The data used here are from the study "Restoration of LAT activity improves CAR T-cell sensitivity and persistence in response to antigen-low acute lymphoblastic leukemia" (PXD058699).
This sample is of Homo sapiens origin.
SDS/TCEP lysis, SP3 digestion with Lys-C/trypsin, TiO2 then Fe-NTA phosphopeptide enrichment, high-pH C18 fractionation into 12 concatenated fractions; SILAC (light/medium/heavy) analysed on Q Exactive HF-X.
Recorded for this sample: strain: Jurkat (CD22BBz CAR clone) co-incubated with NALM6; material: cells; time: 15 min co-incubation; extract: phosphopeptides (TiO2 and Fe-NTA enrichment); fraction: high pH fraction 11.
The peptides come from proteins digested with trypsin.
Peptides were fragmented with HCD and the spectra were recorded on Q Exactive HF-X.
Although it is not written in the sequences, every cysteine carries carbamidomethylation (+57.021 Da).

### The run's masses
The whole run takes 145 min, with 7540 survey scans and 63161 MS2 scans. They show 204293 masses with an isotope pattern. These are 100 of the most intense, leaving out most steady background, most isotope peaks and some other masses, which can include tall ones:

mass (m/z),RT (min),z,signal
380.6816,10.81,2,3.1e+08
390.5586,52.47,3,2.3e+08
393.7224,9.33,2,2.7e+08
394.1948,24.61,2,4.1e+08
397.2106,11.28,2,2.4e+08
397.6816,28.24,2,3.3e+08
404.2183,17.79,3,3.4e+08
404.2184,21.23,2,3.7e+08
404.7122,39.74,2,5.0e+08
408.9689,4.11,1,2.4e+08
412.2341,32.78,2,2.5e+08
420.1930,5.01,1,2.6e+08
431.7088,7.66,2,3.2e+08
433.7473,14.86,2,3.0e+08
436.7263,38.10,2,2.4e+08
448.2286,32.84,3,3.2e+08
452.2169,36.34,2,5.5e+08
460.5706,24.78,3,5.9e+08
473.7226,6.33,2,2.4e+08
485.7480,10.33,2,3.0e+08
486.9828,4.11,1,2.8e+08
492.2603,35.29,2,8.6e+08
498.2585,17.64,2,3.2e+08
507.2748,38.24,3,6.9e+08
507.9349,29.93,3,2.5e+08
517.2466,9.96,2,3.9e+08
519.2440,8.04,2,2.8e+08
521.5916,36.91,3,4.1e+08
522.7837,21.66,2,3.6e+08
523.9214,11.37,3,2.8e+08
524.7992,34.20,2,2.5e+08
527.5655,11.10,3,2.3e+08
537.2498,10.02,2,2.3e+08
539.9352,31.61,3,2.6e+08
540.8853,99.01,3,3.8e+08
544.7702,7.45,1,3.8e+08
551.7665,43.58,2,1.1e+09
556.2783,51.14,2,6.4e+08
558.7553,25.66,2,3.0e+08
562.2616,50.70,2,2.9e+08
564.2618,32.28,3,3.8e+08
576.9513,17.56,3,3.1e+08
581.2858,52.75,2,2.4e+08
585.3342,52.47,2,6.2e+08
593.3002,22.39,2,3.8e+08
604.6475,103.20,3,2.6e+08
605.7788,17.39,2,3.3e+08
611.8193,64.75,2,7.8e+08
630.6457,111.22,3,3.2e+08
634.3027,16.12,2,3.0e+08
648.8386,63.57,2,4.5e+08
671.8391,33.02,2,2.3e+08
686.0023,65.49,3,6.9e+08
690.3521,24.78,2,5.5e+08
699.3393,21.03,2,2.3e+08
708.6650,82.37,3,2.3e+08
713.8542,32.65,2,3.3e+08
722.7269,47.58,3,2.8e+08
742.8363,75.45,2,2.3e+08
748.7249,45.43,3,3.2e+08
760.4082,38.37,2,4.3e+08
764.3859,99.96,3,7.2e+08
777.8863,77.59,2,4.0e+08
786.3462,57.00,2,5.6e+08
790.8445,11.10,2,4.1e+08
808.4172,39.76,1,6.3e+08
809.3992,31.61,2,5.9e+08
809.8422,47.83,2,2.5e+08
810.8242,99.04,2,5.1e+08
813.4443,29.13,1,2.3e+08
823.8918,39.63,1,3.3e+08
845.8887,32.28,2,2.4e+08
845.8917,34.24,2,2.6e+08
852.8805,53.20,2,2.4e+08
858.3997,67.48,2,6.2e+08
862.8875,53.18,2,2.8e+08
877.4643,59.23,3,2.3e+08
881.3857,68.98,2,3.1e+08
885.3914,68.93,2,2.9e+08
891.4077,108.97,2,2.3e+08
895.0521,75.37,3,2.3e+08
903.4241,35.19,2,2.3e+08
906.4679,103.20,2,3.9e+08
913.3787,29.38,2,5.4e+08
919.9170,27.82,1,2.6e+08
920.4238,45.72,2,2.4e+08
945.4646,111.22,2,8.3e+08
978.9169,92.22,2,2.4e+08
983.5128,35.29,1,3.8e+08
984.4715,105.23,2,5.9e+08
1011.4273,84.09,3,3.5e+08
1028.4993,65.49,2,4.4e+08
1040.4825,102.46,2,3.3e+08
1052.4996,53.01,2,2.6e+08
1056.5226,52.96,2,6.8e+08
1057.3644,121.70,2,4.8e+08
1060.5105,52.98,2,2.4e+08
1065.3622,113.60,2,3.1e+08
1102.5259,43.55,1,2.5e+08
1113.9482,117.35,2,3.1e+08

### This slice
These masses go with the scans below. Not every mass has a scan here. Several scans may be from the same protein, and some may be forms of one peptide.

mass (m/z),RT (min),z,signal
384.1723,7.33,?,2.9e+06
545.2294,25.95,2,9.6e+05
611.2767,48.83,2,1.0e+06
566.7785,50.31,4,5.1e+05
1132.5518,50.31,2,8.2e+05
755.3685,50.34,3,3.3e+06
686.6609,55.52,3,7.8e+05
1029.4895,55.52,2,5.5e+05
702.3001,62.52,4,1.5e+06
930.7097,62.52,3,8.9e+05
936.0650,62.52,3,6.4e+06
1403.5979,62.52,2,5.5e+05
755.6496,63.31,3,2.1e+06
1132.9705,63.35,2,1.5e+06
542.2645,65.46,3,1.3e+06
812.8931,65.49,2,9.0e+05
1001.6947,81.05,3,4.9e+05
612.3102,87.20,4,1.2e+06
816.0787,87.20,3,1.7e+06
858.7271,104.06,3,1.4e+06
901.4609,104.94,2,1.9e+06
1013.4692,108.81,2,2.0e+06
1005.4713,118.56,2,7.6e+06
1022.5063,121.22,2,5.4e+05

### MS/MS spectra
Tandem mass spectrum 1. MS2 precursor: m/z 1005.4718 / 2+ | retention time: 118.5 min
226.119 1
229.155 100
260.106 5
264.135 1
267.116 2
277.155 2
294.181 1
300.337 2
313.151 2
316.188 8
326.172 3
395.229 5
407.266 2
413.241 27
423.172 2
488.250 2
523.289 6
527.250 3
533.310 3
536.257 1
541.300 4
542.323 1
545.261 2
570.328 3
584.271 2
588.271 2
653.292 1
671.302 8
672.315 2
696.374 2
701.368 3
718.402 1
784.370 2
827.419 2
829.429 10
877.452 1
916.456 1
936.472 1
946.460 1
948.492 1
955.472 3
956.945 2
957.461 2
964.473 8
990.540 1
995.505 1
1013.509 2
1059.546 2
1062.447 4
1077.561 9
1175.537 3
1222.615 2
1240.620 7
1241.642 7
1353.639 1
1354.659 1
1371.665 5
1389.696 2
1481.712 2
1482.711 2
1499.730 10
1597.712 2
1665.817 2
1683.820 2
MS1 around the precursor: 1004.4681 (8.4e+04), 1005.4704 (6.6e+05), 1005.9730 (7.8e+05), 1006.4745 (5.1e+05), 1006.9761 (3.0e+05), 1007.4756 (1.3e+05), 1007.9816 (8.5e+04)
Suggested sequence: SPSSSVGS(+79.97)PPVLYMQPSPL - 95%
Protein: RNA polymerase I-specific transcription initiation factor RRN3 (RRN3, Q9NYV6)
Marked peaks: y(2) at 229.155; y(4) at 413.241; b(15)-H3PO4 at 1499.730; b(12)-H3PO4 at 1077.561; b(11)-H3PO4 at 964.473; y(3) at 316.188; b(8)-H3PO4 at 671.302; b(13)-H3PO4 at 1240.620; y(5)-H2O at 523.289; internal MQ at 260.106; b(14)-H3PO4 at 1371.665; y(4)-H2O at 395.229; b(11) at 1062.447; y(5) at 541.300; internal PPVLYM at 701.368; b(12) at 1175.537; internal PPVLY at 570.328; b(6)-H2O at 527.250; internal QPS at 313.151; b(7)-H2O at 584.271; internal YMQ at 423.172; internal PPVL at 407.266; internal LY at 277.155; b(15) at 1597.712; b(6) at 545.261; b(17)-H3PO4 at 1683.820; internal QP at 226.119; internal PPV at 294.181; y(8) at 948.492; internal LYMQ at 536.257

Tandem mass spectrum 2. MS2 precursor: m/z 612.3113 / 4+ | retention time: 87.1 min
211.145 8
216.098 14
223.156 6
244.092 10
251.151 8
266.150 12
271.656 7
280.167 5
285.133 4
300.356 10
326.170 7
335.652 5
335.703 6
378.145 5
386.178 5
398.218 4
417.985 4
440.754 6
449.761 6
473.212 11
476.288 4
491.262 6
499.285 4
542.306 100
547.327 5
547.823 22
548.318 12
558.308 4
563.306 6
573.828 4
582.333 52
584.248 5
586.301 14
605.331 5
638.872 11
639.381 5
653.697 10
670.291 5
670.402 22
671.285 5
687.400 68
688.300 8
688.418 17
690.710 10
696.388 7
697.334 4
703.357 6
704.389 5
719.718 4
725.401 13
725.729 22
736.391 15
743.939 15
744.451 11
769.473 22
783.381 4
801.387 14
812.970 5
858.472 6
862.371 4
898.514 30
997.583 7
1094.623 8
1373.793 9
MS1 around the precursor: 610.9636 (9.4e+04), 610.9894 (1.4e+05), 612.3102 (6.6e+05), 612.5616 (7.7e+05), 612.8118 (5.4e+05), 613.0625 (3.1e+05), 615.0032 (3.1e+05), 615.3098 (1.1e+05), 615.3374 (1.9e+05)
Suggested sequence: SSSQSTFHIPLS(+79.97)PVEVKPGNVR - 90%
Protein: Rho guanine nucleotide exchange factor 11 (ARHGEF11, O15085)
Marked peaks: y(5) at 542.306; y(13)-H3PO4++ at 687.400; y(11)-H3PO4++ at 582.333; y(8) at 898.514; y(10)++ at 547.823; y(6) at 670.402; y(7) at 769.473; y(13)++ at 736.391; y(14)-H3PO4++ at 743.939; internal SQ at 216.098; y(12)-H3PO4++ at 638.872; b(3)-H2O at 244.092; y(13)-H3PO4 at 1373.793; internal HI at 251.151; internal IP at 211.145; y(5)++ at 271.656; y(9) at 997.583; internal PVE at 326.170; y(8)++ at 449.761; y(13)+++ at 491.262; y(8)-H2O++ at 440.754; internal HI-CO at 223.156; y(6)++ at 335.703; internal PLS(+79.97) at 378.145; b(8) at 862.371; internal FHI at 398.218; internal FH at 285.133

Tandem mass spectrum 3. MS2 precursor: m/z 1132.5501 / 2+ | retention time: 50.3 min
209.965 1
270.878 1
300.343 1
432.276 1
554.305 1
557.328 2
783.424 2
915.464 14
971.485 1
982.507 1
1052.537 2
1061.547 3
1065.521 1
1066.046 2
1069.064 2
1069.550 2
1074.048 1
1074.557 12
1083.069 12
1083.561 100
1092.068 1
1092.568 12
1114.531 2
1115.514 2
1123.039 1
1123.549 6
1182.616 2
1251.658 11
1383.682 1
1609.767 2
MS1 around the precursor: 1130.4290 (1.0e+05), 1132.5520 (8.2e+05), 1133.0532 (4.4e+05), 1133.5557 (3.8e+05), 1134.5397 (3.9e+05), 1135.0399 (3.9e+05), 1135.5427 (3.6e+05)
Suggested sequence: GHLSR(+6.02)PEAQSLS(+79.97)PYTTSANR(+6.02) - 90%
Protein: Metastasis-associated protein MTA2 (MTA2, O94776)
Marked peaks: prec-H3PO4++ at 1083.561; y(8) at 915.464; b(12)-H3PO4 at 1251.658; prec-H2O++ at 1123.549; b(5) at 557.328; b(10) at 1069.550; b(7) at 783.424; b(10)-NH3 at 1052.537; b(14) at 1609.767; b(11) at 1182.616; y(5) at 554.305; y(13)-H3PO4 at 1383.682; b(9) at 982.507

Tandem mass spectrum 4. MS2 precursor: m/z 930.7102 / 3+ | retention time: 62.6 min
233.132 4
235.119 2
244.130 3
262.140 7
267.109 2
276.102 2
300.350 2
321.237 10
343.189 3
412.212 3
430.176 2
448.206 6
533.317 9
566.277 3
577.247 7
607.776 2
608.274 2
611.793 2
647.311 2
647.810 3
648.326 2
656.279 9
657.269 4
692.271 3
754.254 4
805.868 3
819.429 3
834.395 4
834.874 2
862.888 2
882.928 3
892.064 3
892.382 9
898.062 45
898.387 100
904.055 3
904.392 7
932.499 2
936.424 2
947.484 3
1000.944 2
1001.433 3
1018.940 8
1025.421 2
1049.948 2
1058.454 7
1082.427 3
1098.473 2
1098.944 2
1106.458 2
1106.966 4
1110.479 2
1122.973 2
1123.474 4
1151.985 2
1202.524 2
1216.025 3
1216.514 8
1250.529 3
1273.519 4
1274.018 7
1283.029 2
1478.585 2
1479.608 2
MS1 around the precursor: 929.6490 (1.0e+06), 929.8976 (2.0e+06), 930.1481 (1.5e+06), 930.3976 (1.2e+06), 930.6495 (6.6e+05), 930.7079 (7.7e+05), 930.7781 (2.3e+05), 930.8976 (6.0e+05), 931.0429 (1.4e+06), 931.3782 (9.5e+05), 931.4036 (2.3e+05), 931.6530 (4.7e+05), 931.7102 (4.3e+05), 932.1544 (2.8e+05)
Suggested sequence: RWS(+79.97)EDCRLEGGGGPAGGFEDEGEDK - 99%
Protein: ETS domain-containing transcription factor ERF (ERF, P50548)
Marked peaks: prec-H3PO4+++ at 898.062; b(5)-H3PO4 at 656.279; y(20)++ at 1018.940; y(2) at 262.140; y(5) at 577.247; b(20)-H3PO4++ at 1058.454; b(24)-H3PO4++ isotope at 1274.018; y(4) at 448.206; b(21)-H3PO4++ isotope at 1123.474; b(5) at 754.254; b(24)-H3PO4++ at 1273.519; b(23)-H3PO4++ at 1216.025; b(2) at 343.189; b(3)-H3PO4 at 412.212; y(6) at 692.271; y(10) at 1082.427; b(15)-H3PO4++ at 805.868; y(2)-H2O at 244.130; y(12) at 1250.529; b(19)-H3PO4++ at 1000.944; b(18)-H3PO4++ at 936.424; b(9)-H3PO4++ isotope at 608.274; b(17)-H3PO4++ at 862.888; b(21)-H3PO4++ at 1122.973; y(16) at 1478.585; b(9)-H3PO4++ at 607.776; y(9) at 1025.421; b(20)-NH3++ at 1098.944

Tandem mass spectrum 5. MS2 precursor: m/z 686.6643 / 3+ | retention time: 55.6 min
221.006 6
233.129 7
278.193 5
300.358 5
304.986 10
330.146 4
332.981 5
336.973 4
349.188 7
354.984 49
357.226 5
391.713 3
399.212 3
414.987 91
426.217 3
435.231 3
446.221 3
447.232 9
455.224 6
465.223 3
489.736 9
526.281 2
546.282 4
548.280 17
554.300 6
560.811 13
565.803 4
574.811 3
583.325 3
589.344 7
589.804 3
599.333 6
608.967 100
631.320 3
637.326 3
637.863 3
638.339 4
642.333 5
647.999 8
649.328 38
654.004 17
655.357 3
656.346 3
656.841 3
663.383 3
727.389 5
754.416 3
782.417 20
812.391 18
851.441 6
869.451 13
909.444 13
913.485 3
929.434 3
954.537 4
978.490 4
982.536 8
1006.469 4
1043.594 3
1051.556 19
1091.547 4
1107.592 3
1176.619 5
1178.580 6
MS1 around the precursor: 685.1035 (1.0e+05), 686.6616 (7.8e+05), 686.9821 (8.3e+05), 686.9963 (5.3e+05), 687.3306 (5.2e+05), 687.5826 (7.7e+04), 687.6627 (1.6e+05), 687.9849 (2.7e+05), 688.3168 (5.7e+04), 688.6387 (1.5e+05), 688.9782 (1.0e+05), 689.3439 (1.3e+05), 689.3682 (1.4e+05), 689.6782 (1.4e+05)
Suggested sequence: LSRPEAQSLS(+79.97)PYTTSANR - 99%
Protein: Metastasis-associated protein MTA2 (MTA2, O94776)
Marked peaks: y(6) at 649.328; b(7) at 782.417; b(10)-H3PO4 at 1051.556; y(7) at 812.391; y(5) at 548.280; prec-H3PO4+++ at 654.004; b(8) at 869.451; y(8) at 909.444; y(4) at 447.232; y(9)-H3PO4++ at 489.736; b(9) at 982.536; y(8)++ at 455.224; y(11)-H3PO4 at 1178.580; b(8)-H2O at 851.441; b(3) at 357.226; a(9) at 954.537; y(10)-H3PO4++ at 546.282; y(10)-H3PO4 at 1091.547; b(11)-H3PO4++ at 574.811; b(5) at 583.325; b(8)++ at 435.231; y(16)++ at 929.434; b(12)-H3PO4++ at 656.346; b(7)++ at 391.713; y(8)-H2O++ at 446.221; y(6)-H2O at 631.320; b(6)-NH3 at 637.326; b(10)-H3PO4++ at 526.281

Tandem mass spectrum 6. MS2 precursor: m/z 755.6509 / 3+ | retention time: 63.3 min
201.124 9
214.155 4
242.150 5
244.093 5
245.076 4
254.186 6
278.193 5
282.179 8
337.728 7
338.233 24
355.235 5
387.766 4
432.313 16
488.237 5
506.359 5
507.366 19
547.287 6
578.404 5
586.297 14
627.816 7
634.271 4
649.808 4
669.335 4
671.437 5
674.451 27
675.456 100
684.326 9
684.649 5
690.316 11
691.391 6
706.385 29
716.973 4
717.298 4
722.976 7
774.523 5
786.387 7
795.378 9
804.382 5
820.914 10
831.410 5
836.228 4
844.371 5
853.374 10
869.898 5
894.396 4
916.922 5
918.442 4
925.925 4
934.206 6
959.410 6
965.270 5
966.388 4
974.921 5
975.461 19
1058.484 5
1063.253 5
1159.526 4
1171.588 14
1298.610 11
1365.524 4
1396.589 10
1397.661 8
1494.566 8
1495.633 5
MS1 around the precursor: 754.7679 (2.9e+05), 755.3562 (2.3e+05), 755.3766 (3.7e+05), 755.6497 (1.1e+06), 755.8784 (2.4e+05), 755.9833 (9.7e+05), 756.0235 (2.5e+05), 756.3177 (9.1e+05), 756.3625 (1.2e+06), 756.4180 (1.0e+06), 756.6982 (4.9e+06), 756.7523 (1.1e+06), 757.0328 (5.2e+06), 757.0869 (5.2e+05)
Suggested sequence: SLGGES(+79.97)SGGTT(+79.97)PVGSFHTEAAR - 45%; alternatively SLGGESS(+79.97)GGTT(+79.97)PVGSFHTEAAR - 30%; alternatively S(+79.97)LGGESSGGTT(+79.97)PVGSFHTEAAR - 5%
Positional isomers that this scan does not fully resolve.
Protein: Rho guanine nucleotide exchange factor 11 (ARHGEF11, O15085), if the peptide is right
Marked peaks for the first candidate: y(9) at 975.461; y(11) at 1171.588; y(11)++ at 586.297; b(2) at 201.124; y(12)-H3PO4++ at 627.816; y(5) at 547.287; y(9)++ at 488.237; y(7) at 831.410; y(8) at 918.442

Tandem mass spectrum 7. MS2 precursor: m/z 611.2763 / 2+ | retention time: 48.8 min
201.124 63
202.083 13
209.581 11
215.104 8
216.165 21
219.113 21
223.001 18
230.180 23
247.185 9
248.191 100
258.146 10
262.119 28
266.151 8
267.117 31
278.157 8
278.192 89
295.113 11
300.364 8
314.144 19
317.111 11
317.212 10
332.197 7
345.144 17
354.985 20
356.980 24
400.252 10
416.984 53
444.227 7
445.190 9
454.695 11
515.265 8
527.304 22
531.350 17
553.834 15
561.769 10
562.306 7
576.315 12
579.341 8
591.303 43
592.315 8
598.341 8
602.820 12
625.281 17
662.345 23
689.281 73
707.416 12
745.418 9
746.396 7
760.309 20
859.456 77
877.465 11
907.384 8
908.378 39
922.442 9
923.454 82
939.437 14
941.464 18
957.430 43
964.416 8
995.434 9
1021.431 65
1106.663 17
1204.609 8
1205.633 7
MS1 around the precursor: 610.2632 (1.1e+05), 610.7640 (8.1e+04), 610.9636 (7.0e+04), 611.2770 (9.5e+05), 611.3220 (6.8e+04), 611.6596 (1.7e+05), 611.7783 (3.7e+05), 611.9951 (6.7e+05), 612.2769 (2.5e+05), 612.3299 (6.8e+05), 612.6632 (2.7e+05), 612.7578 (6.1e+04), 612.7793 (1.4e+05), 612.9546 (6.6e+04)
Suggested sequence: unassigned

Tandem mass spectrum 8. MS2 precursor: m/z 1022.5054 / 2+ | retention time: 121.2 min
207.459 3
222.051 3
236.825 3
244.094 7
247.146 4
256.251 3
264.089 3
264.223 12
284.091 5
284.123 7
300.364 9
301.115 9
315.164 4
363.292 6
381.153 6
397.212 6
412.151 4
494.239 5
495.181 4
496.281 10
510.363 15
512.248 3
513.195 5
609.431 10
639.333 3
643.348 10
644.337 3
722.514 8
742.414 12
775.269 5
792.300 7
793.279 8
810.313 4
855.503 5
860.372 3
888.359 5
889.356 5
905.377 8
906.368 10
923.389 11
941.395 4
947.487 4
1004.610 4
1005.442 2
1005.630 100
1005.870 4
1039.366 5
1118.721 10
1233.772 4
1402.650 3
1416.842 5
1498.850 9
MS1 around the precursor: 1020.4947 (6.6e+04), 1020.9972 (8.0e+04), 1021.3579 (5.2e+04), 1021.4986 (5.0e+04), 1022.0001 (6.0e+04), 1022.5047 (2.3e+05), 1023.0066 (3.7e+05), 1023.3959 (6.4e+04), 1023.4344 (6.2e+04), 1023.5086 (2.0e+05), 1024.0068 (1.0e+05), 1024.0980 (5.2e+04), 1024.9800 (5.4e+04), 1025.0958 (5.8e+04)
Suggested sequence: EGDQTS(+79.97)NNIPADIVFVLK(+4.03) - 55%; alternatively EGDQT(+79.97)SNNIPADIVFVLK(+4.03) - 35%
Positional isomers that this scan does not fully resolve.
Protein: DnaJ homolog subfamily B member 1 (DNAJB1, P25685)
Marked peaks for the first candidate: y(9) at 1005.630; y(4) at 510.363; y(2) at 264.223; internal PADIV at 496.281; internal PADIVF at 643.348; y(10) at 1118.721; y(5) at 609.431; internal GDQ at 301.115; y(6) at 722.514; internal DQ at 244.094; internal PAD at 284.123; y(3) at 363.292; internal IPAD at 397.212; b(9) at 1039.366; b(3)-H2O at 284.091; b(5)-H2O at 513.195; b(4)-H2O at 412.151; internal VF at 247.146; b(9)-H3PO4 at 941.395

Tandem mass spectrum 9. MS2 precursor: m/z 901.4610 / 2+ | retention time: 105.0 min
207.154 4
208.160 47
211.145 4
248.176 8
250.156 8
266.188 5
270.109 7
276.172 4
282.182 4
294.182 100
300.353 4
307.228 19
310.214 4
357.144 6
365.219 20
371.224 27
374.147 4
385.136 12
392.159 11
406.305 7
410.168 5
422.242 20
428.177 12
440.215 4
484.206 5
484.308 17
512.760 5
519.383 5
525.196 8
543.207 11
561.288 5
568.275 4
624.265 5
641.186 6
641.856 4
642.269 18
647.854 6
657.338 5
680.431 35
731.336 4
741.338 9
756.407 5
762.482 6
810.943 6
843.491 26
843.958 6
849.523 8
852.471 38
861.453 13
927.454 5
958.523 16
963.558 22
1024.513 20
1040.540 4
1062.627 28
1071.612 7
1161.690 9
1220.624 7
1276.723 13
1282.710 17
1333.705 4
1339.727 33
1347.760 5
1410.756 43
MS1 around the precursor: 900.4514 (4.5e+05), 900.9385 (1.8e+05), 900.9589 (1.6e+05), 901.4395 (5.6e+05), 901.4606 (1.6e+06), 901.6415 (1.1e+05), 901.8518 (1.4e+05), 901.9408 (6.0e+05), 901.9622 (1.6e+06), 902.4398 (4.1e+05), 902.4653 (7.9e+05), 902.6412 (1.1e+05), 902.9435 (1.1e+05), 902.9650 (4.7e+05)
Suggested sequence: T(+79.97)PLAGPNIDYPVLYGK(+4.03) - 99%
Protein: E3 SUMO-protein ligase PIAS4 (PIAS4, Q8N2W9)
Marked peaks: b(3)-H3PO4 at 294.182; y(2) at 208.160; y(13) at 1410.756; prec-H3PO4++ at 852.471; y(6) at 680.431; y(12) at 1339.727; y(3) at 371.224; y(7) at 843.491; b(4)-H3PO4 at 365.219; b(5)-H3PO4 at 422.242; b(10)-H3PO4 at 1024.513; y(11) at 1282.710; y(4) at 484.308; y(8) at 958.523; b(9)-H3PO4 at 861.453; b(3) at 392.159; y(9) at 1071.612; b(12)-H3PO4 at 1220.624; y(15)++ at 810.943; b(13)-H3PO4 at 1333.705; internal PL at 211.145; internal PLA at 282.182; y(11)++ at 641.856; internal PNID at 440.215; internal PVL at 310.214; b(3)-H2O at 374.147

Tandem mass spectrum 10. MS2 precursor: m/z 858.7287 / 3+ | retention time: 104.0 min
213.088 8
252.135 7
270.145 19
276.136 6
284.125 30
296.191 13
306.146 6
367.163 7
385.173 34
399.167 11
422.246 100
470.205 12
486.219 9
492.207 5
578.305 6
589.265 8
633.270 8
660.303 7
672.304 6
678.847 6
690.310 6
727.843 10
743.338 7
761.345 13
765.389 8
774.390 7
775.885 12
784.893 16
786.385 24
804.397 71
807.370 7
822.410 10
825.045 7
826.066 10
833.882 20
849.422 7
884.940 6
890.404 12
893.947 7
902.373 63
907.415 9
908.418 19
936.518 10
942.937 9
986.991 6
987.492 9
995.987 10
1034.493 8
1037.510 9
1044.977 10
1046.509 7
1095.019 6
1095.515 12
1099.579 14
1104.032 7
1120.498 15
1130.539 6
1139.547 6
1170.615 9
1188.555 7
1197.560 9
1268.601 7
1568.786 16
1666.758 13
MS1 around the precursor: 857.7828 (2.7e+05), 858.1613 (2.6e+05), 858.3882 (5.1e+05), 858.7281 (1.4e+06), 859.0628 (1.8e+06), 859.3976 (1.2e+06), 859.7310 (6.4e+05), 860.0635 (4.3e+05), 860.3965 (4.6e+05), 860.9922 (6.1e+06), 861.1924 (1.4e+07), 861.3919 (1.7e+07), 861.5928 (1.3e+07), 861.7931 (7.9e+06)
Suggested sequence: TPADTGFAFPDWAYK(+4.03)PESS(+79.97)PGSR(+6.02) - 75%; alternatively TPADTGFAFPDWAYK(+4.03)PES(+79.97)SPGSR(+6.02) - 20%
Positional isomers that this scan does not fully resolve.
Protein: ETS domain-containing transcription factor ERF (ERF, P50548)
Marked peaks for the first candidate: y(4) at 422.246; y(8)-H3PO4 at 804.397; y(8) at 902.373; b(4) at 385.173; internal PAD at 284.125; y(14)++ at 833.882; b(9) at 908.418; b(3) at 270.145; y(14)-H3PO4++ at 784.893; y(14)-H3PO4 at 1568.786; b(11) at 1120.498; y(10)-H3PO4 at 1099.579; internal YK(+4.03) at 296.191; y(14) at 1666.758; b(8) at 761.345; b(9)-H2O at 890.404; y(19)++ at 1095.515; internal PDWA at 470.205; internal PDW at 399.167; prec-H3PO4+++ at 826.066; y(18)-H3PO4++ at 995.987; y(18)++ at 1044.977; y(9)-H3PO4 at 936.518; y(12)++ at 727.843; y(16)++ at 942.937; y(10) at 1197.560; y(15)++ at 907.415; b(5) at 486.219; y(11)-H3PO4 at 1170.615; internal PDWAY at 633.270; y(9) at 1034.493; internal PDWAYK(+4.03) at 765.389; internal PADTGF at 589.265; internal PD at 213.088; y(16)-H3PO4++ at 893.947; y(11) at 1268.601; y(22)+++ at 825.045; y(20)-H3PO4++ at 1104.032; y(19)-H3PO4++ at 1046.509; b(3)-H2O at 252.135; b(8)-H2O at 743.338; b(4)-H2O at 367.163; y(12)-H3PO4++ at 678.847; internal GFA at 276.136; y(6)-H3PO4 at 578.305; b(7)-H2O at 672.304; b(7) at 690.310; y(21)-H3PO4++ at 1139.547; internal TGF at 306.146

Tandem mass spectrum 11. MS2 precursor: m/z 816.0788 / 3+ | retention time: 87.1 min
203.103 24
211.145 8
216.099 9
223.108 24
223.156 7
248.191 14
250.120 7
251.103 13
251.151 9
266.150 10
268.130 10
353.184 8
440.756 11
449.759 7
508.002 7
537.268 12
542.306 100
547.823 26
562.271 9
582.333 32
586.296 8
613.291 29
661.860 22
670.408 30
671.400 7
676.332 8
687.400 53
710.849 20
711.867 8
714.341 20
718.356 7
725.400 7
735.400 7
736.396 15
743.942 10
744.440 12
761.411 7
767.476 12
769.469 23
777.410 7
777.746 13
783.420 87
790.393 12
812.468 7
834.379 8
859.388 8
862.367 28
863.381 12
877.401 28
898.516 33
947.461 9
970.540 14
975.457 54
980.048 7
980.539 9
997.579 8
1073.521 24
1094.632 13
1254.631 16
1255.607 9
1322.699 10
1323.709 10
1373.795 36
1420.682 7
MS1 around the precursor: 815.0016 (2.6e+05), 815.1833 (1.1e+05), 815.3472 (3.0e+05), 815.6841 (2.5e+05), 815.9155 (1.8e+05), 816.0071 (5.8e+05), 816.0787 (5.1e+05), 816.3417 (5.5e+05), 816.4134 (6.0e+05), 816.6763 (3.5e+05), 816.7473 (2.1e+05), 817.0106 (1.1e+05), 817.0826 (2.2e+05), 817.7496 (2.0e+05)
The same neutral mass as scan 2, in a different charge state and at about the same time. Shared peaks include scan 2's y(5), y(6), y(7), y(8), y(8)++, y(9), y(10)++ and y(13)++.
Suggested sequence: SSSQSTFHIPLS(+79.97)PVEVKPGNVR - 99%
Protein: Rho guanine nucleotide exchange factor 11 (ARHGEF11, O15085)
Marked peaks: y(5) at 542.306; prec-H3PO4+++ at 783.420; b(9) at 975.457; y(13)-H3PO4++ at 687.400; y(13)-H3PO4 at 1373.795; y(8) at 898.516; y(11)-H3PO4++ at 582.333; y(6) at 670.408; b(8) at 862.367; y(10)++ at 547.823; y(7) at 769.469; b(12)-H3PO4 at 1254.631; y(13)++ at 736.396; y(10) at 1094.632; b(15)-H3PO4++ at 790.393; y(14)-H3PO4++ isotope at 744.440; y(8)-H2O++ at 440.756; y(14)-H3PO4++ at 743.942; y(9)-NH3 at 980.539; internal SQ at 216.099; a(9) at 947.461; internal HI at 251.151; internal IP at 211.145; b(13)-H3PO4++ at 676.332; a(8) at 834.379; y(9) at 997.579; y(15)-H3PO4++ at 812.468; internal HI-CO at 223.156; y(18)-H3PO4++ at 980.048; y(8)++ at 449.759

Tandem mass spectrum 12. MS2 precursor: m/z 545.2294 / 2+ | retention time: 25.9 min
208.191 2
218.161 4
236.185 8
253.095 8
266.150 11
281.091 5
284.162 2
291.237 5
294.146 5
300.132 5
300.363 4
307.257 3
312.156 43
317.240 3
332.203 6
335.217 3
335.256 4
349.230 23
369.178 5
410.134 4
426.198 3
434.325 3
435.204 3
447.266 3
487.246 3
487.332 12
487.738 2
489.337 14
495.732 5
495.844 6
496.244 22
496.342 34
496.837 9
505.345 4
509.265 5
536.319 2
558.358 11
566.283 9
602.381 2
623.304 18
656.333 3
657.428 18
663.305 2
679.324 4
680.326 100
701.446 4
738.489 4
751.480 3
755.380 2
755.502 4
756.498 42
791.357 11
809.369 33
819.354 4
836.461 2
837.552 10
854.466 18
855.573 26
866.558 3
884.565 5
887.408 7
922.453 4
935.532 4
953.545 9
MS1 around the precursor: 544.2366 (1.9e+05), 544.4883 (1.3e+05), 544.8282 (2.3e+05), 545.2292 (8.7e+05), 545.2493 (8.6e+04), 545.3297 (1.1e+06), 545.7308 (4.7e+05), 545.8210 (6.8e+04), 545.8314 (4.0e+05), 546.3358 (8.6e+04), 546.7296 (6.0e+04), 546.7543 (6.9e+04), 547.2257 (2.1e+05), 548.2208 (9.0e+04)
Suggested sequence: S(+79.97)LEGGGCPAR(+6.02) - 99%
Protein: FH1/FH2 domain-containing protein 1 (FHOD1, Q9Y613)
Marked peaks: y(7) at 680.326; y(6)++ at 312.156; y(8) at 809.369; y(3) at 349.230; prec-H3PO4++ at 496.244; y(6) at 623.304; y(8)-H2O at 791.357; y(5) at 566.283; a(2) at 253.095; y(3)-NH3 at 332.203; b(4)-H3PO4 at 369.178; b(2) at 281.091; y(4) at 509.265; y(9) at 922.453; b(3) at 410.134; b(5)-H3PO4 at 426.198; y(7)-NH3 at 663.305

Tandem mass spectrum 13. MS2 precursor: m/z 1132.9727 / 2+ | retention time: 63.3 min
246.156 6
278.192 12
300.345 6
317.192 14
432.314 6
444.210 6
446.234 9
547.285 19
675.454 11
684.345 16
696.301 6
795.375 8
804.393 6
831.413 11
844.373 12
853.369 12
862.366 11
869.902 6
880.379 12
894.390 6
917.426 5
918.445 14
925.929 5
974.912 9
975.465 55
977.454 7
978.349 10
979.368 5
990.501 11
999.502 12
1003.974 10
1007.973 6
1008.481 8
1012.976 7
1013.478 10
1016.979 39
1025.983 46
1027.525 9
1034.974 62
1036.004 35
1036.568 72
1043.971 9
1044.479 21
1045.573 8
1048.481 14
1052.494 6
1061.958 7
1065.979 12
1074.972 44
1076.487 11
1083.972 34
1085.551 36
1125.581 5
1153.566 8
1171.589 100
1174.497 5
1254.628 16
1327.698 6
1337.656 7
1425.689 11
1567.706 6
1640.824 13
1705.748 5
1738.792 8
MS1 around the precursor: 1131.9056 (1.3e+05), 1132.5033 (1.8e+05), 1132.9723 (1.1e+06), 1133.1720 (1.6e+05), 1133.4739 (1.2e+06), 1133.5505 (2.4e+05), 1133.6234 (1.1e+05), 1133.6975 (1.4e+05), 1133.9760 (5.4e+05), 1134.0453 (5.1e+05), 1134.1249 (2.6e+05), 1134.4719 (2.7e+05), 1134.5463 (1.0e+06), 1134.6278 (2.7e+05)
Suggested sequence: SLGGES(+79.97)SGGTT(+79.97)PVGSFHTEAAR - 45%; alternatively SLGGESS(+79.97)GGTT(+79.97)PVGSFHTEAAR - 35%; alternatively S(+79.97)LGGESSGGTT(+79.97)PVGSFHTEAAR - 15%
Positional isomers that this scan does not fully resolve.
Protein: Rho guanine nucleotide exchange factor 11 (ARHGEF11, O15085)
Marked peaks for the first candidate: y(11) at 1171.589; y(9) at 975.465; prec-H3PO4++ at 1083.972; y(5) at 547.285; y(6) at 684.345; y(12)-H3PO4 at 1254.628; y(3) at 317.192; y(8) at 918.445; y(7) at 831.413; y(4) at 446.234; b(5) at 444.210; y(2) at 246.156; y(15) at 1567.706

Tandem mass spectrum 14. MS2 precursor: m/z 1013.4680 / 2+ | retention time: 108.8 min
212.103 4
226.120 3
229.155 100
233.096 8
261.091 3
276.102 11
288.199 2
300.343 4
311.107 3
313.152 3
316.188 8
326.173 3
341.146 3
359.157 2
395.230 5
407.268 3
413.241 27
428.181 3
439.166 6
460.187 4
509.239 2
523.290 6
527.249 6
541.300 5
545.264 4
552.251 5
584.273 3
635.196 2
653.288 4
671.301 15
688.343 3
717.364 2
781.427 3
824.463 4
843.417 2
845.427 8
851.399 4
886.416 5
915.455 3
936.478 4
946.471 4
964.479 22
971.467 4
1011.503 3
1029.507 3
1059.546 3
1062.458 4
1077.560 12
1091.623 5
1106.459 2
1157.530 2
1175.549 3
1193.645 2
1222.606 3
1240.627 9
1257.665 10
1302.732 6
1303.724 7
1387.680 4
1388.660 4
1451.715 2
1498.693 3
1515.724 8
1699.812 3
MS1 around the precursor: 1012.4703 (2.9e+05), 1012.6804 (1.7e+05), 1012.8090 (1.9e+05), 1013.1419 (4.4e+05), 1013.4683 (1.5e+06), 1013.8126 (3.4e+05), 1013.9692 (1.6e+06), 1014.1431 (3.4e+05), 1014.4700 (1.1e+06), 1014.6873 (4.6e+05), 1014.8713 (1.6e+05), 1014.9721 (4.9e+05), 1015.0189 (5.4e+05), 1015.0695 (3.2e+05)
Compared with scan 1, this peptide measures about 15.99 Da heavier. The peaks in common include scan 1's b(6), b(11), b(12), y(2), y(3), y(4) and y(5). Shifted by that mass: scan 1's y(8) to 964.479.
Suggested sequence: SPSSSVGS(+79.97)PPVLYM(+15.99)QPSPL - 95%
Protein: RNA polymerase I-specific transcription initiation factor RRN3 (RRN3, Q9NYV6)
Marked peaks: y(2) at 229.155; y(4) at 413.241; y(8) at 964.479; b(8)-H3PO4 at 671.301; b(12)-H3PO4 at 1077.560; internal M(+15.99)Q at 276.102; y(11) at 1257.665; b(13)-H3PO4 at 1240.627; y(3) at 316.188; b(15)-H3PO4 at 1515.724; y(5)-H2O at 523.290; b(6)-H2O at 527.249; internal YM(+15.99)Q at 439.166; internal LYM(+15.99)Q at 552.251; y(5) at 541.300; y(4)-H2O at 395.230; b(14)-H3PO4 at 1387.680; internal M(+15.99)QPS at 460.187; b(11) at 1062.458; y(7) at 851.399; y(8)-H2O at 946.471; b(6) at 545.264; internal YM(+15.99) at 311.107; b(7)-H2O at 584.273; internal QP at 226.120; internal QPS at 313.152; b(12) at 1175.549; b(4)-H2O at 341.146; internal PPVL at 407.268; y(6) at 688.343; b(17)-H3PO4 at 1699.812; b(5)-H2O at 428.181; internal PPVLYM(+15.99) at 717.364; b(12)-H2O at 1157.530; b(4) at 359.157

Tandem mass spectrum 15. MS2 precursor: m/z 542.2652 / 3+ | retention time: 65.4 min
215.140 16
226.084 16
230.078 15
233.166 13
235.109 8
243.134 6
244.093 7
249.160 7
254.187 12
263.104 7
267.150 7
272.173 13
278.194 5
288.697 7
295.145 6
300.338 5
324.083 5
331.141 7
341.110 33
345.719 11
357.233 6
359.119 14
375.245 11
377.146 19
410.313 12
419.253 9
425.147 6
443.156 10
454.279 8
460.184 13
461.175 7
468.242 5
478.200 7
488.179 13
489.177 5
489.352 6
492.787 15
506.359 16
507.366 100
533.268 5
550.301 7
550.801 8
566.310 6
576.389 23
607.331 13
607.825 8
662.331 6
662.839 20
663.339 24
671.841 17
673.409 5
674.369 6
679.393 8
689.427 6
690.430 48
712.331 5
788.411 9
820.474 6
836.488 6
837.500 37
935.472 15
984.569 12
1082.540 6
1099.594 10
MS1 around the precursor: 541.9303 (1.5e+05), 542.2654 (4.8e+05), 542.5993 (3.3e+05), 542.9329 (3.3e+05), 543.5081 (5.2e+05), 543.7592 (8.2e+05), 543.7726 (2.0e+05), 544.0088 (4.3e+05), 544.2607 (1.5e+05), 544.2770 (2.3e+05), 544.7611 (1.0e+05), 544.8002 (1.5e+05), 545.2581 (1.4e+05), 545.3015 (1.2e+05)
Suggested sequence: ALENDFFNS(+79.97)PPR(+6.02)K(+4.03) - 99%
Protein: RNA polymerase I-specific transcription initiation factor RRN3 (RRN3, Q9NYV6) (or a close relative)
Marked peaks: y(4) at 507.366; y(6)-H3PO4 at 690.430; y(7)-H3PO4 at 837.500; internal END-H2O at 341.110; y(5)-H3PO4 at 576.389; internal NDF at 377.146; y(11)-H3PO4++ at 671.841; internal EN-H2O at 226.084; internal LE-CO at 215.140; y(8)-H3PO4++ at 492.787; internal ND at 230.078; y(7) at 935.472; internal END at 359.119; y(10)-H3PO4++ at 607.331; y(8)-H3PO4 at 984.569; y(3) at 410.313; y(4)++ at 254.187; y(6)-H3PO4++ at 345.719; y(9)-H3PO4 at 1099.594; y(7)-H3PO4++ at 419.253; y(6) at 788.411; y(9)-H3PO4++ isotope at 550.801; internal DF-CO at 235.109; internal FF-CO at 267.150; internal DF at 263.104; y(9)-H3PO4++ at 550.301; y(5)-H3PO4++ at 288.697; internal EN at 244.093; y(4)-H2O at 489.352; internal PPR(+6.02) at 357.233; internal LE at 243.134; internal FF at 295.145; y(5) at 674.369; y(8) at 1082.540; y(7)++ at 468.242; y(11)-NH3++ at 712.331; y(8)-NH3++ at 533.268

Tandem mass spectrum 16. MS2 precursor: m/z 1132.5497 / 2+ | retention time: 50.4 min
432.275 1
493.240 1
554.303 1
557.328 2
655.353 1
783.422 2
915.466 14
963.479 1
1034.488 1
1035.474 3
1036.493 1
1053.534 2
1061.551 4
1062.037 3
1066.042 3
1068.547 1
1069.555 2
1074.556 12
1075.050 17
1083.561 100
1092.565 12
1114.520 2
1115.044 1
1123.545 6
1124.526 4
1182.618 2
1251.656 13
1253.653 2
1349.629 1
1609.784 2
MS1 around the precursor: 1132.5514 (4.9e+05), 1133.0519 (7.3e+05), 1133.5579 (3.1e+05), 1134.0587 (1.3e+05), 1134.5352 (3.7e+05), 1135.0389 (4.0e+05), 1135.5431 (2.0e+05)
Same precursor as scan 3 and at about the same time. Shared peaks include that scan's b(5), b(7), b(10), b(11), y(5) and y(8).
Suggested sequence: GHLSR(+6.02)PEAQSLS(+79.97)PYTTSANR(+6.02) - 90%
Protein: Metastasis-associated protein MTA2 (MTA2, O94776)
Marked peaks: prec-H3PO4++ at 1083.561; y(8) at 915.466; b(12)-H3PO4 at 1251.656; prec-H2O++ at 1123.545; b(10) at 1069.555; b(5) at 557.328; b(7) at 783.422; b(11) at 1182.618; y(15)-H3PO4 at 1609.784; y(5) at 554.303; y(6) at 655.353; b(12) at 1349.629

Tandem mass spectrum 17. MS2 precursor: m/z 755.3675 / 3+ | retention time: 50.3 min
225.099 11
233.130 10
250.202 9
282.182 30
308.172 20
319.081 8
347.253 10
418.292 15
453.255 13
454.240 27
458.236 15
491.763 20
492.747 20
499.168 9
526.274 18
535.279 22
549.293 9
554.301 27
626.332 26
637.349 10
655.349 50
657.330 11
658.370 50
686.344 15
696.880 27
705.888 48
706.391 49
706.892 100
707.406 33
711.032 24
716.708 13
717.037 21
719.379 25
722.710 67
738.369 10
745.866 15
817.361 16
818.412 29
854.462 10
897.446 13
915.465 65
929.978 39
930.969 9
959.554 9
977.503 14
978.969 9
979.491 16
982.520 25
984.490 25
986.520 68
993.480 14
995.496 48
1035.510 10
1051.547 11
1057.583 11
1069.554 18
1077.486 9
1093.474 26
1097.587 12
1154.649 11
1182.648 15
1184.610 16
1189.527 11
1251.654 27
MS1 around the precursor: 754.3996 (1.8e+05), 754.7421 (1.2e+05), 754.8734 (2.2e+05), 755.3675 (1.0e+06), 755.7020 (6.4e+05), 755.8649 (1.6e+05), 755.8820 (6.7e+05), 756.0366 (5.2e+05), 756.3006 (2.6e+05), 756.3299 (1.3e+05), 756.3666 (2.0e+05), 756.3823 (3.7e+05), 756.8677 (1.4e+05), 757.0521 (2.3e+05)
The same neutral mass as scan 16, in a different charge state and at about the same time. Shared peaks include scan 16's b(10), y(5), y(6) and y(8).
Suggested sequence: GHLSR(+6.02)PEAQSLS(+79.97)PYTTSANR(+6.02) - 99%
Protein: Metastasis-associated protein MTA2 (MTA2, O94776)
Marked peaks: y(18)-H3PO4++ at 986.520; prec-H3PO4+++ at 722.710; y(8) at 915.465; y(6) at 655.349; y(17)-H3PO4++ at 929.978; y(7) at 818.412; b(12)-H3PO4 at 1251.654; y(5) at 554.301; b(12)-H3PO4++ at 626.332; b(9) at 982.520; y(9)-H3PO4 at 984.490; b(10)++ at 535.279; b(3) at 308.172; b(9)++ at 491.763; y(9)-H3PO4++ at 492.747; b(10)-H2O++ at 526.274; b(10) at 1069.554; y(11)-H3PO4 at 1184.610; y(8)++ at 458.236; y(4) at 453.255; b(10)-H2O at 1051.547; y(18)++ at 1035.510; b(8) at 854.462; b(6)-NH3 at 637.349; y(10)-H3PO4++ at 549.293; y(17)++ at 978.969

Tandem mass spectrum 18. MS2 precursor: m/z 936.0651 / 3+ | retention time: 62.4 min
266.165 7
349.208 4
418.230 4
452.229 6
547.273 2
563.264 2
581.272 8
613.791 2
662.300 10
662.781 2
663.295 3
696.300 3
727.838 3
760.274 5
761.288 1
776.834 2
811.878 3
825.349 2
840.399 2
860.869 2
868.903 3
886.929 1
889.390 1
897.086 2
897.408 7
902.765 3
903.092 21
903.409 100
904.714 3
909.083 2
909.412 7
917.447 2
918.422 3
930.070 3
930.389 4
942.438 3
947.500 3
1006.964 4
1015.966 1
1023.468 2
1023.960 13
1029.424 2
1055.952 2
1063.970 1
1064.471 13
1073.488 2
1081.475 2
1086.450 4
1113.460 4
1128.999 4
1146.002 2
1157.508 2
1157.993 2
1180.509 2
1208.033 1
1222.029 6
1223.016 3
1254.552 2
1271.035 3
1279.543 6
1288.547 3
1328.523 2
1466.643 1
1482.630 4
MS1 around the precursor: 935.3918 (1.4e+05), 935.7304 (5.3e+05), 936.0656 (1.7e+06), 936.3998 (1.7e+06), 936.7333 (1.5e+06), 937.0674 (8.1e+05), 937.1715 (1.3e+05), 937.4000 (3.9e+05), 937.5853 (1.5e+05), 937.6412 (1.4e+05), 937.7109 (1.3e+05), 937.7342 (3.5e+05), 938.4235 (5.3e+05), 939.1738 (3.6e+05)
Suggested sequence: R(+6.02)WS(+79.97)EDCR(+6.02)LEGGGGPAGGFEDEGEDK(+4.03) - 99%
Protein: ETS domain-containing transcription factor ERF (ERF, P50548)
Marked peaks: prec-H3PO4+++ at 903.409; b(20)-H3PO4++ at 1064.471; y(20)++ at 1023.960; b(5)-H3PO4 at 662.300; y(5) at 581.272; y(2) at 266.165; b(23)-H3PO4++ at 1222.029; b(24)-H3PO4++ at 1279.543; y(4) at 452.229; b(5) at 760.274; b(3)-H3PO4 at 418.230; b(21)-H3PO4++ at 1128.999; b(2) at 349.208; y(10) at 1086.450; prec-NH3+++ at 930.389; b(19)-H3PO4++ at 1006.964; y(16) at 1482.630; b(20)++ at 1113.460; b(15)-H3PO4++ at 811.878; b(13)-H3PO4++ at 727.838; b(18)-H3PO4++ at 942.438; b(17)-H3PO4++ at 868.903; y(6) at 696.300; prec-H2O+++ at 930.070; b(23)++ at 1271.035; b(9)-H3PO4++ at 613.791; b(19)++ at 1055.952; b(9)++ at 662.781; b(24)++ at 1328.523; y(12) at 1254.552; y(11) at 1157.508; y(9) at 1029.424; y(21)++ at 1081.475; y(22)++ at 1146.002; y(23)-H3PO4++ at 1180.509; y(7) at 825.349; b(15)++ at 860.869; b(13)++ at 776.834; y(5)-H2O at 563.264; b(16)-H3PO4++ at 840.399; b(4)-H3PO4 at 547.273; b(16)++ at 889.390

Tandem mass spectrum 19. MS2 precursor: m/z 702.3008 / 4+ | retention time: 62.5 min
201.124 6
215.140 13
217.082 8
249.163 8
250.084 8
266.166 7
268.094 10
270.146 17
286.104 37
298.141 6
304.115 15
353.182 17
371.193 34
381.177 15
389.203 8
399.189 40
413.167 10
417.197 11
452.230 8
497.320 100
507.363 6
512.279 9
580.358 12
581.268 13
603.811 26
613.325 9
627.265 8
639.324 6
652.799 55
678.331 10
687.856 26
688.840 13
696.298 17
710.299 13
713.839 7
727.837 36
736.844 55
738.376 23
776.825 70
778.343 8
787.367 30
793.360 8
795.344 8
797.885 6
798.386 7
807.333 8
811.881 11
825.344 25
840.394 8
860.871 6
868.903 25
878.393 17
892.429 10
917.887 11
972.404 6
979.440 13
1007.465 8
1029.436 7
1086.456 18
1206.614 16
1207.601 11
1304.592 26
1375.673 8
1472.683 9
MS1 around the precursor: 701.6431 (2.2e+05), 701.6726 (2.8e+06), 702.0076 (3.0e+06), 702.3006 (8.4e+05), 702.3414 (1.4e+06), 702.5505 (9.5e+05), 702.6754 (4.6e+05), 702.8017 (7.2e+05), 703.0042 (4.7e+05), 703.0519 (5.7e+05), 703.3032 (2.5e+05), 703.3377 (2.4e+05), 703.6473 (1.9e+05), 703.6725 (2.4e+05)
The same neutral mass as scan 18, in a different charge state and at about the same time. Recurring here: scan 18's b(15)++, y(2), y(4), y(5), y(6), y(7), y(9) and y(10).
Suggested sequence: R(+6.02)WS(+79.97)EDCR(+6.02)LEGGGGPAGGFEDEGEDK(+4.03) - 90%
Protein: ETS domain-containing transcription factor ERF (ERF, P50548)
Marked peaks: b(13)++ at 776.825; b(13)-H3PO4++ at 727.837; y(7) at 825.344; b(17)-H3PO4++ at 868.903; y(10) at 1086.456; y(6) at 696.298; y(5) at 581.268; b(15)-H3PO4++ at 811.881; b(17)++ at 917.887; y(7)++ at 413.167; y(4) at 452.230; b(16)-H3PO4++ at 840.394; y(7)-H2O at 807.333; y(9) at 1029.436; y(2) at 266.166; y(8) at 972.404; b(15)++ at 860.871

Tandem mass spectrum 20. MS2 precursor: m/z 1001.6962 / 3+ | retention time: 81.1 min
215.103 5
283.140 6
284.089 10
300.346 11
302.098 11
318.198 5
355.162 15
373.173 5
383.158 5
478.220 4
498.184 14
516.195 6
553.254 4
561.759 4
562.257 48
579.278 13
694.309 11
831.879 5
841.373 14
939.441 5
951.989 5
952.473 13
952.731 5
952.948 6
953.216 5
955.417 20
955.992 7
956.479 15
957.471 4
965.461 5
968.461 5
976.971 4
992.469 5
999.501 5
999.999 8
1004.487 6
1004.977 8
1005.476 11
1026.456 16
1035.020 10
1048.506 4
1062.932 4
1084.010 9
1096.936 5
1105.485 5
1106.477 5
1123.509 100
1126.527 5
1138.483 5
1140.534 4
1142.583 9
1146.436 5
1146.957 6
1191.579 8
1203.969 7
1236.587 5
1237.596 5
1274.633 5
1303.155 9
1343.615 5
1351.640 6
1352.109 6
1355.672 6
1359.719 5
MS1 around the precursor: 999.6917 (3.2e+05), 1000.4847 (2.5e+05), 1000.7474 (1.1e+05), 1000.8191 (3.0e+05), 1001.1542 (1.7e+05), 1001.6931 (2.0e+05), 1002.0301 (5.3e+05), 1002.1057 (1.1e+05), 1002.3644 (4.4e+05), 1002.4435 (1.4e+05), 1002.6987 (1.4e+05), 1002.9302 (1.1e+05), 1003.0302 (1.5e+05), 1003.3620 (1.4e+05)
Suggested sequence: EGDVDVS(+79.97)DS(+79.97)DDEDDNLPANFDTCHR(+6.02) - 90%
Protein: RNA polymerase I-specific transcription initiation factor RRN3 (RRN3, Q9NYV6)
Marked peaks: y(9) at 1123.509; y(9)++ at 562.257; y(7) at 955.417; y(8) at 1026.456; b(5)-H2O at 498.184; y(6) at 841.373; y(4) at 579.278; b(3) at 302.098; y(5) at 694.309; b(3)-H2O at 284.089; b(5) at 516.195; internal PAN at 283.140; y(9)-NH3 at 1106.477; y(10) isotope at 1237.596; y(10) at 1236.587; y(2) at 318.198; b(4)-H2O at 383.158; internal DV at 215.103; y(9)-H2O at 1105.485; y(9)-H2O++ at 553.254

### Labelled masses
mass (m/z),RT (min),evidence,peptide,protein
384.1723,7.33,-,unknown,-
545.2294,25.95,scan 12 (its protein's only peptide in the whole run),S(+79.97)LEGGGCPAR(+6.02),FHOD1 (rests on one peptide)
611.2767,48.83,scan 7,unknown,-
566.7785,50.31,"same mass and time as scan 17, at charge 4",GHLSR(+6.02)PEAQSLS(+79.97)PYTTSANR(+6.02),MTA2
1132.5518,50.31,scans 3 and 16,GHLSR(+6.02)PEAQSLS(+79.97)PYTTSANR(+6.02),MTA2
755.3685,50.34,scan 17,GHLSR(+6.02)PEAQSLS(+79.97)PYTTSANR(+6.02),MTA2
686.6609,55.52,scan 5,LSRPEAQSLS(+79.97)PYTTSANR,MTA2
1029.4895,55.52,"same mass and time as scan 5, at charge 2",LSRPEAQSLS(+79.97)PYTTSANR,MTA2
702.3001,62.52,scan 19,R(+6.02)WS(+79.97)EDCR(+6.02)LEGGGGPAGGFEDEGEDK(+4.03),ERF
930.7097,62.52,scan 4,RWS(+79.97)EDCRLEGGGGPAGGFEDEGEDK,ERF
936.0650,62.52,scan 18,R(+6.02)WS(+79.97)EDCR(+6.02)LEGGGGPAGGFEDEGEDK(+4.03),ERF
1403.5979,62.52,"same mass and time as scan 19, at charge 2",R(+6.02)WS(+79.97)EDCR(+6.02)LEGGGGPAGGFEDEGEDK(+4.03),ERF
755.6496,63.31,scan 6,SLGGES(+79.97)SGGTT(+79.97)PVGSFHTEAAR (only a guess),"ARHGEF11, if the peptide is right"
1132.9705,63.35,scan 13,SLGGES(+79.97)SGGTT(+79.97)PVGSFHTEAAR (site uncertain),ARHGEF11
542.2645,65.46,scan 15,ALENDFFNS(+79.97)PPR(+6.02)K(+4.03),RRN3 (or a close relative)
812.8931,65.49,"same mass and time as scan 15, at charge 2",ALENDFFNS(+79.97)PPR(+6.02)K(+4.03),RRN3 (or a close relative)
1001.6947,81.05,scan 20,EGDVDVS(+79.97)DS(+79.97)DDEDDNLPANFDTCHR(+6.02),RRN3
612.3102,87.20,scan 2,SSSQSTFHIPLS(+79.97)PVEVKPGNVR,ARHGEF11
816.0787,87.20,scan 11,SSSQSTFHIPLS(+79.97)PVEVKPGNVR,ARHGEF11
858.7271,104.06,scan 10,TPADTGFAFPDWAYK(+4.03)PESS(+79.97)PGSR(+6.02) (site uncertain),ERF
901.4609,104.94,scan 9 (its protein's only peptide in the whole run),T(+79.97)PLAGPNIDYPVLYGK(+4.03),PIAS4 (rests on one peptide)
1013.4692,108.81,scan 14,SPSSSVGS(+79.97)PPVLYM(+15.99)QPSPL,RRN3
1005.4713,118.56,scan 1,SPSSSVGS(+79.97)PPVLYMQPSPL,RRN3
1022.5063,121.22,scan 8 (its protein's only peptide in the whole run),EGDQTS(+79.97)NNIPADIVFVLK(+4.03) (site uncertain),DNAJB1 (rests on one peptide)

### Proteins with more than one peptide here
- Scans 1, 14, 15 and 20: 3 peptides of RNA polymerase I-specific transcription initiation factor RRN3 (RRN3, Q9NYV6). These scans cover residues 36-48, 164-188 and 633-651 of its 651 residues. 1 of the peptides could also come from a close relative.
- Scans 2, 11 and 13: 2 peptides of Rho guanine nucleotide exchange factor 11 (ARHGEF11, O15085). These scans cover residues 545-566 and 1452-1473 of its 1522 residues. Scan 6 may belong here too.
- Scans 3, 5, 16 and 17: 2 peptides of Metastasis-associated protein MTA2 (MTA2, O94776). These scans cover residues 424-443 of its 668 residues.
- Scans 4, 10, 18 and 19: 2 peptides of ETS domain-containing transcription factor ERF (ERF, P50548). These scans cover residues 3-25 and 487-511 of its 548 residues.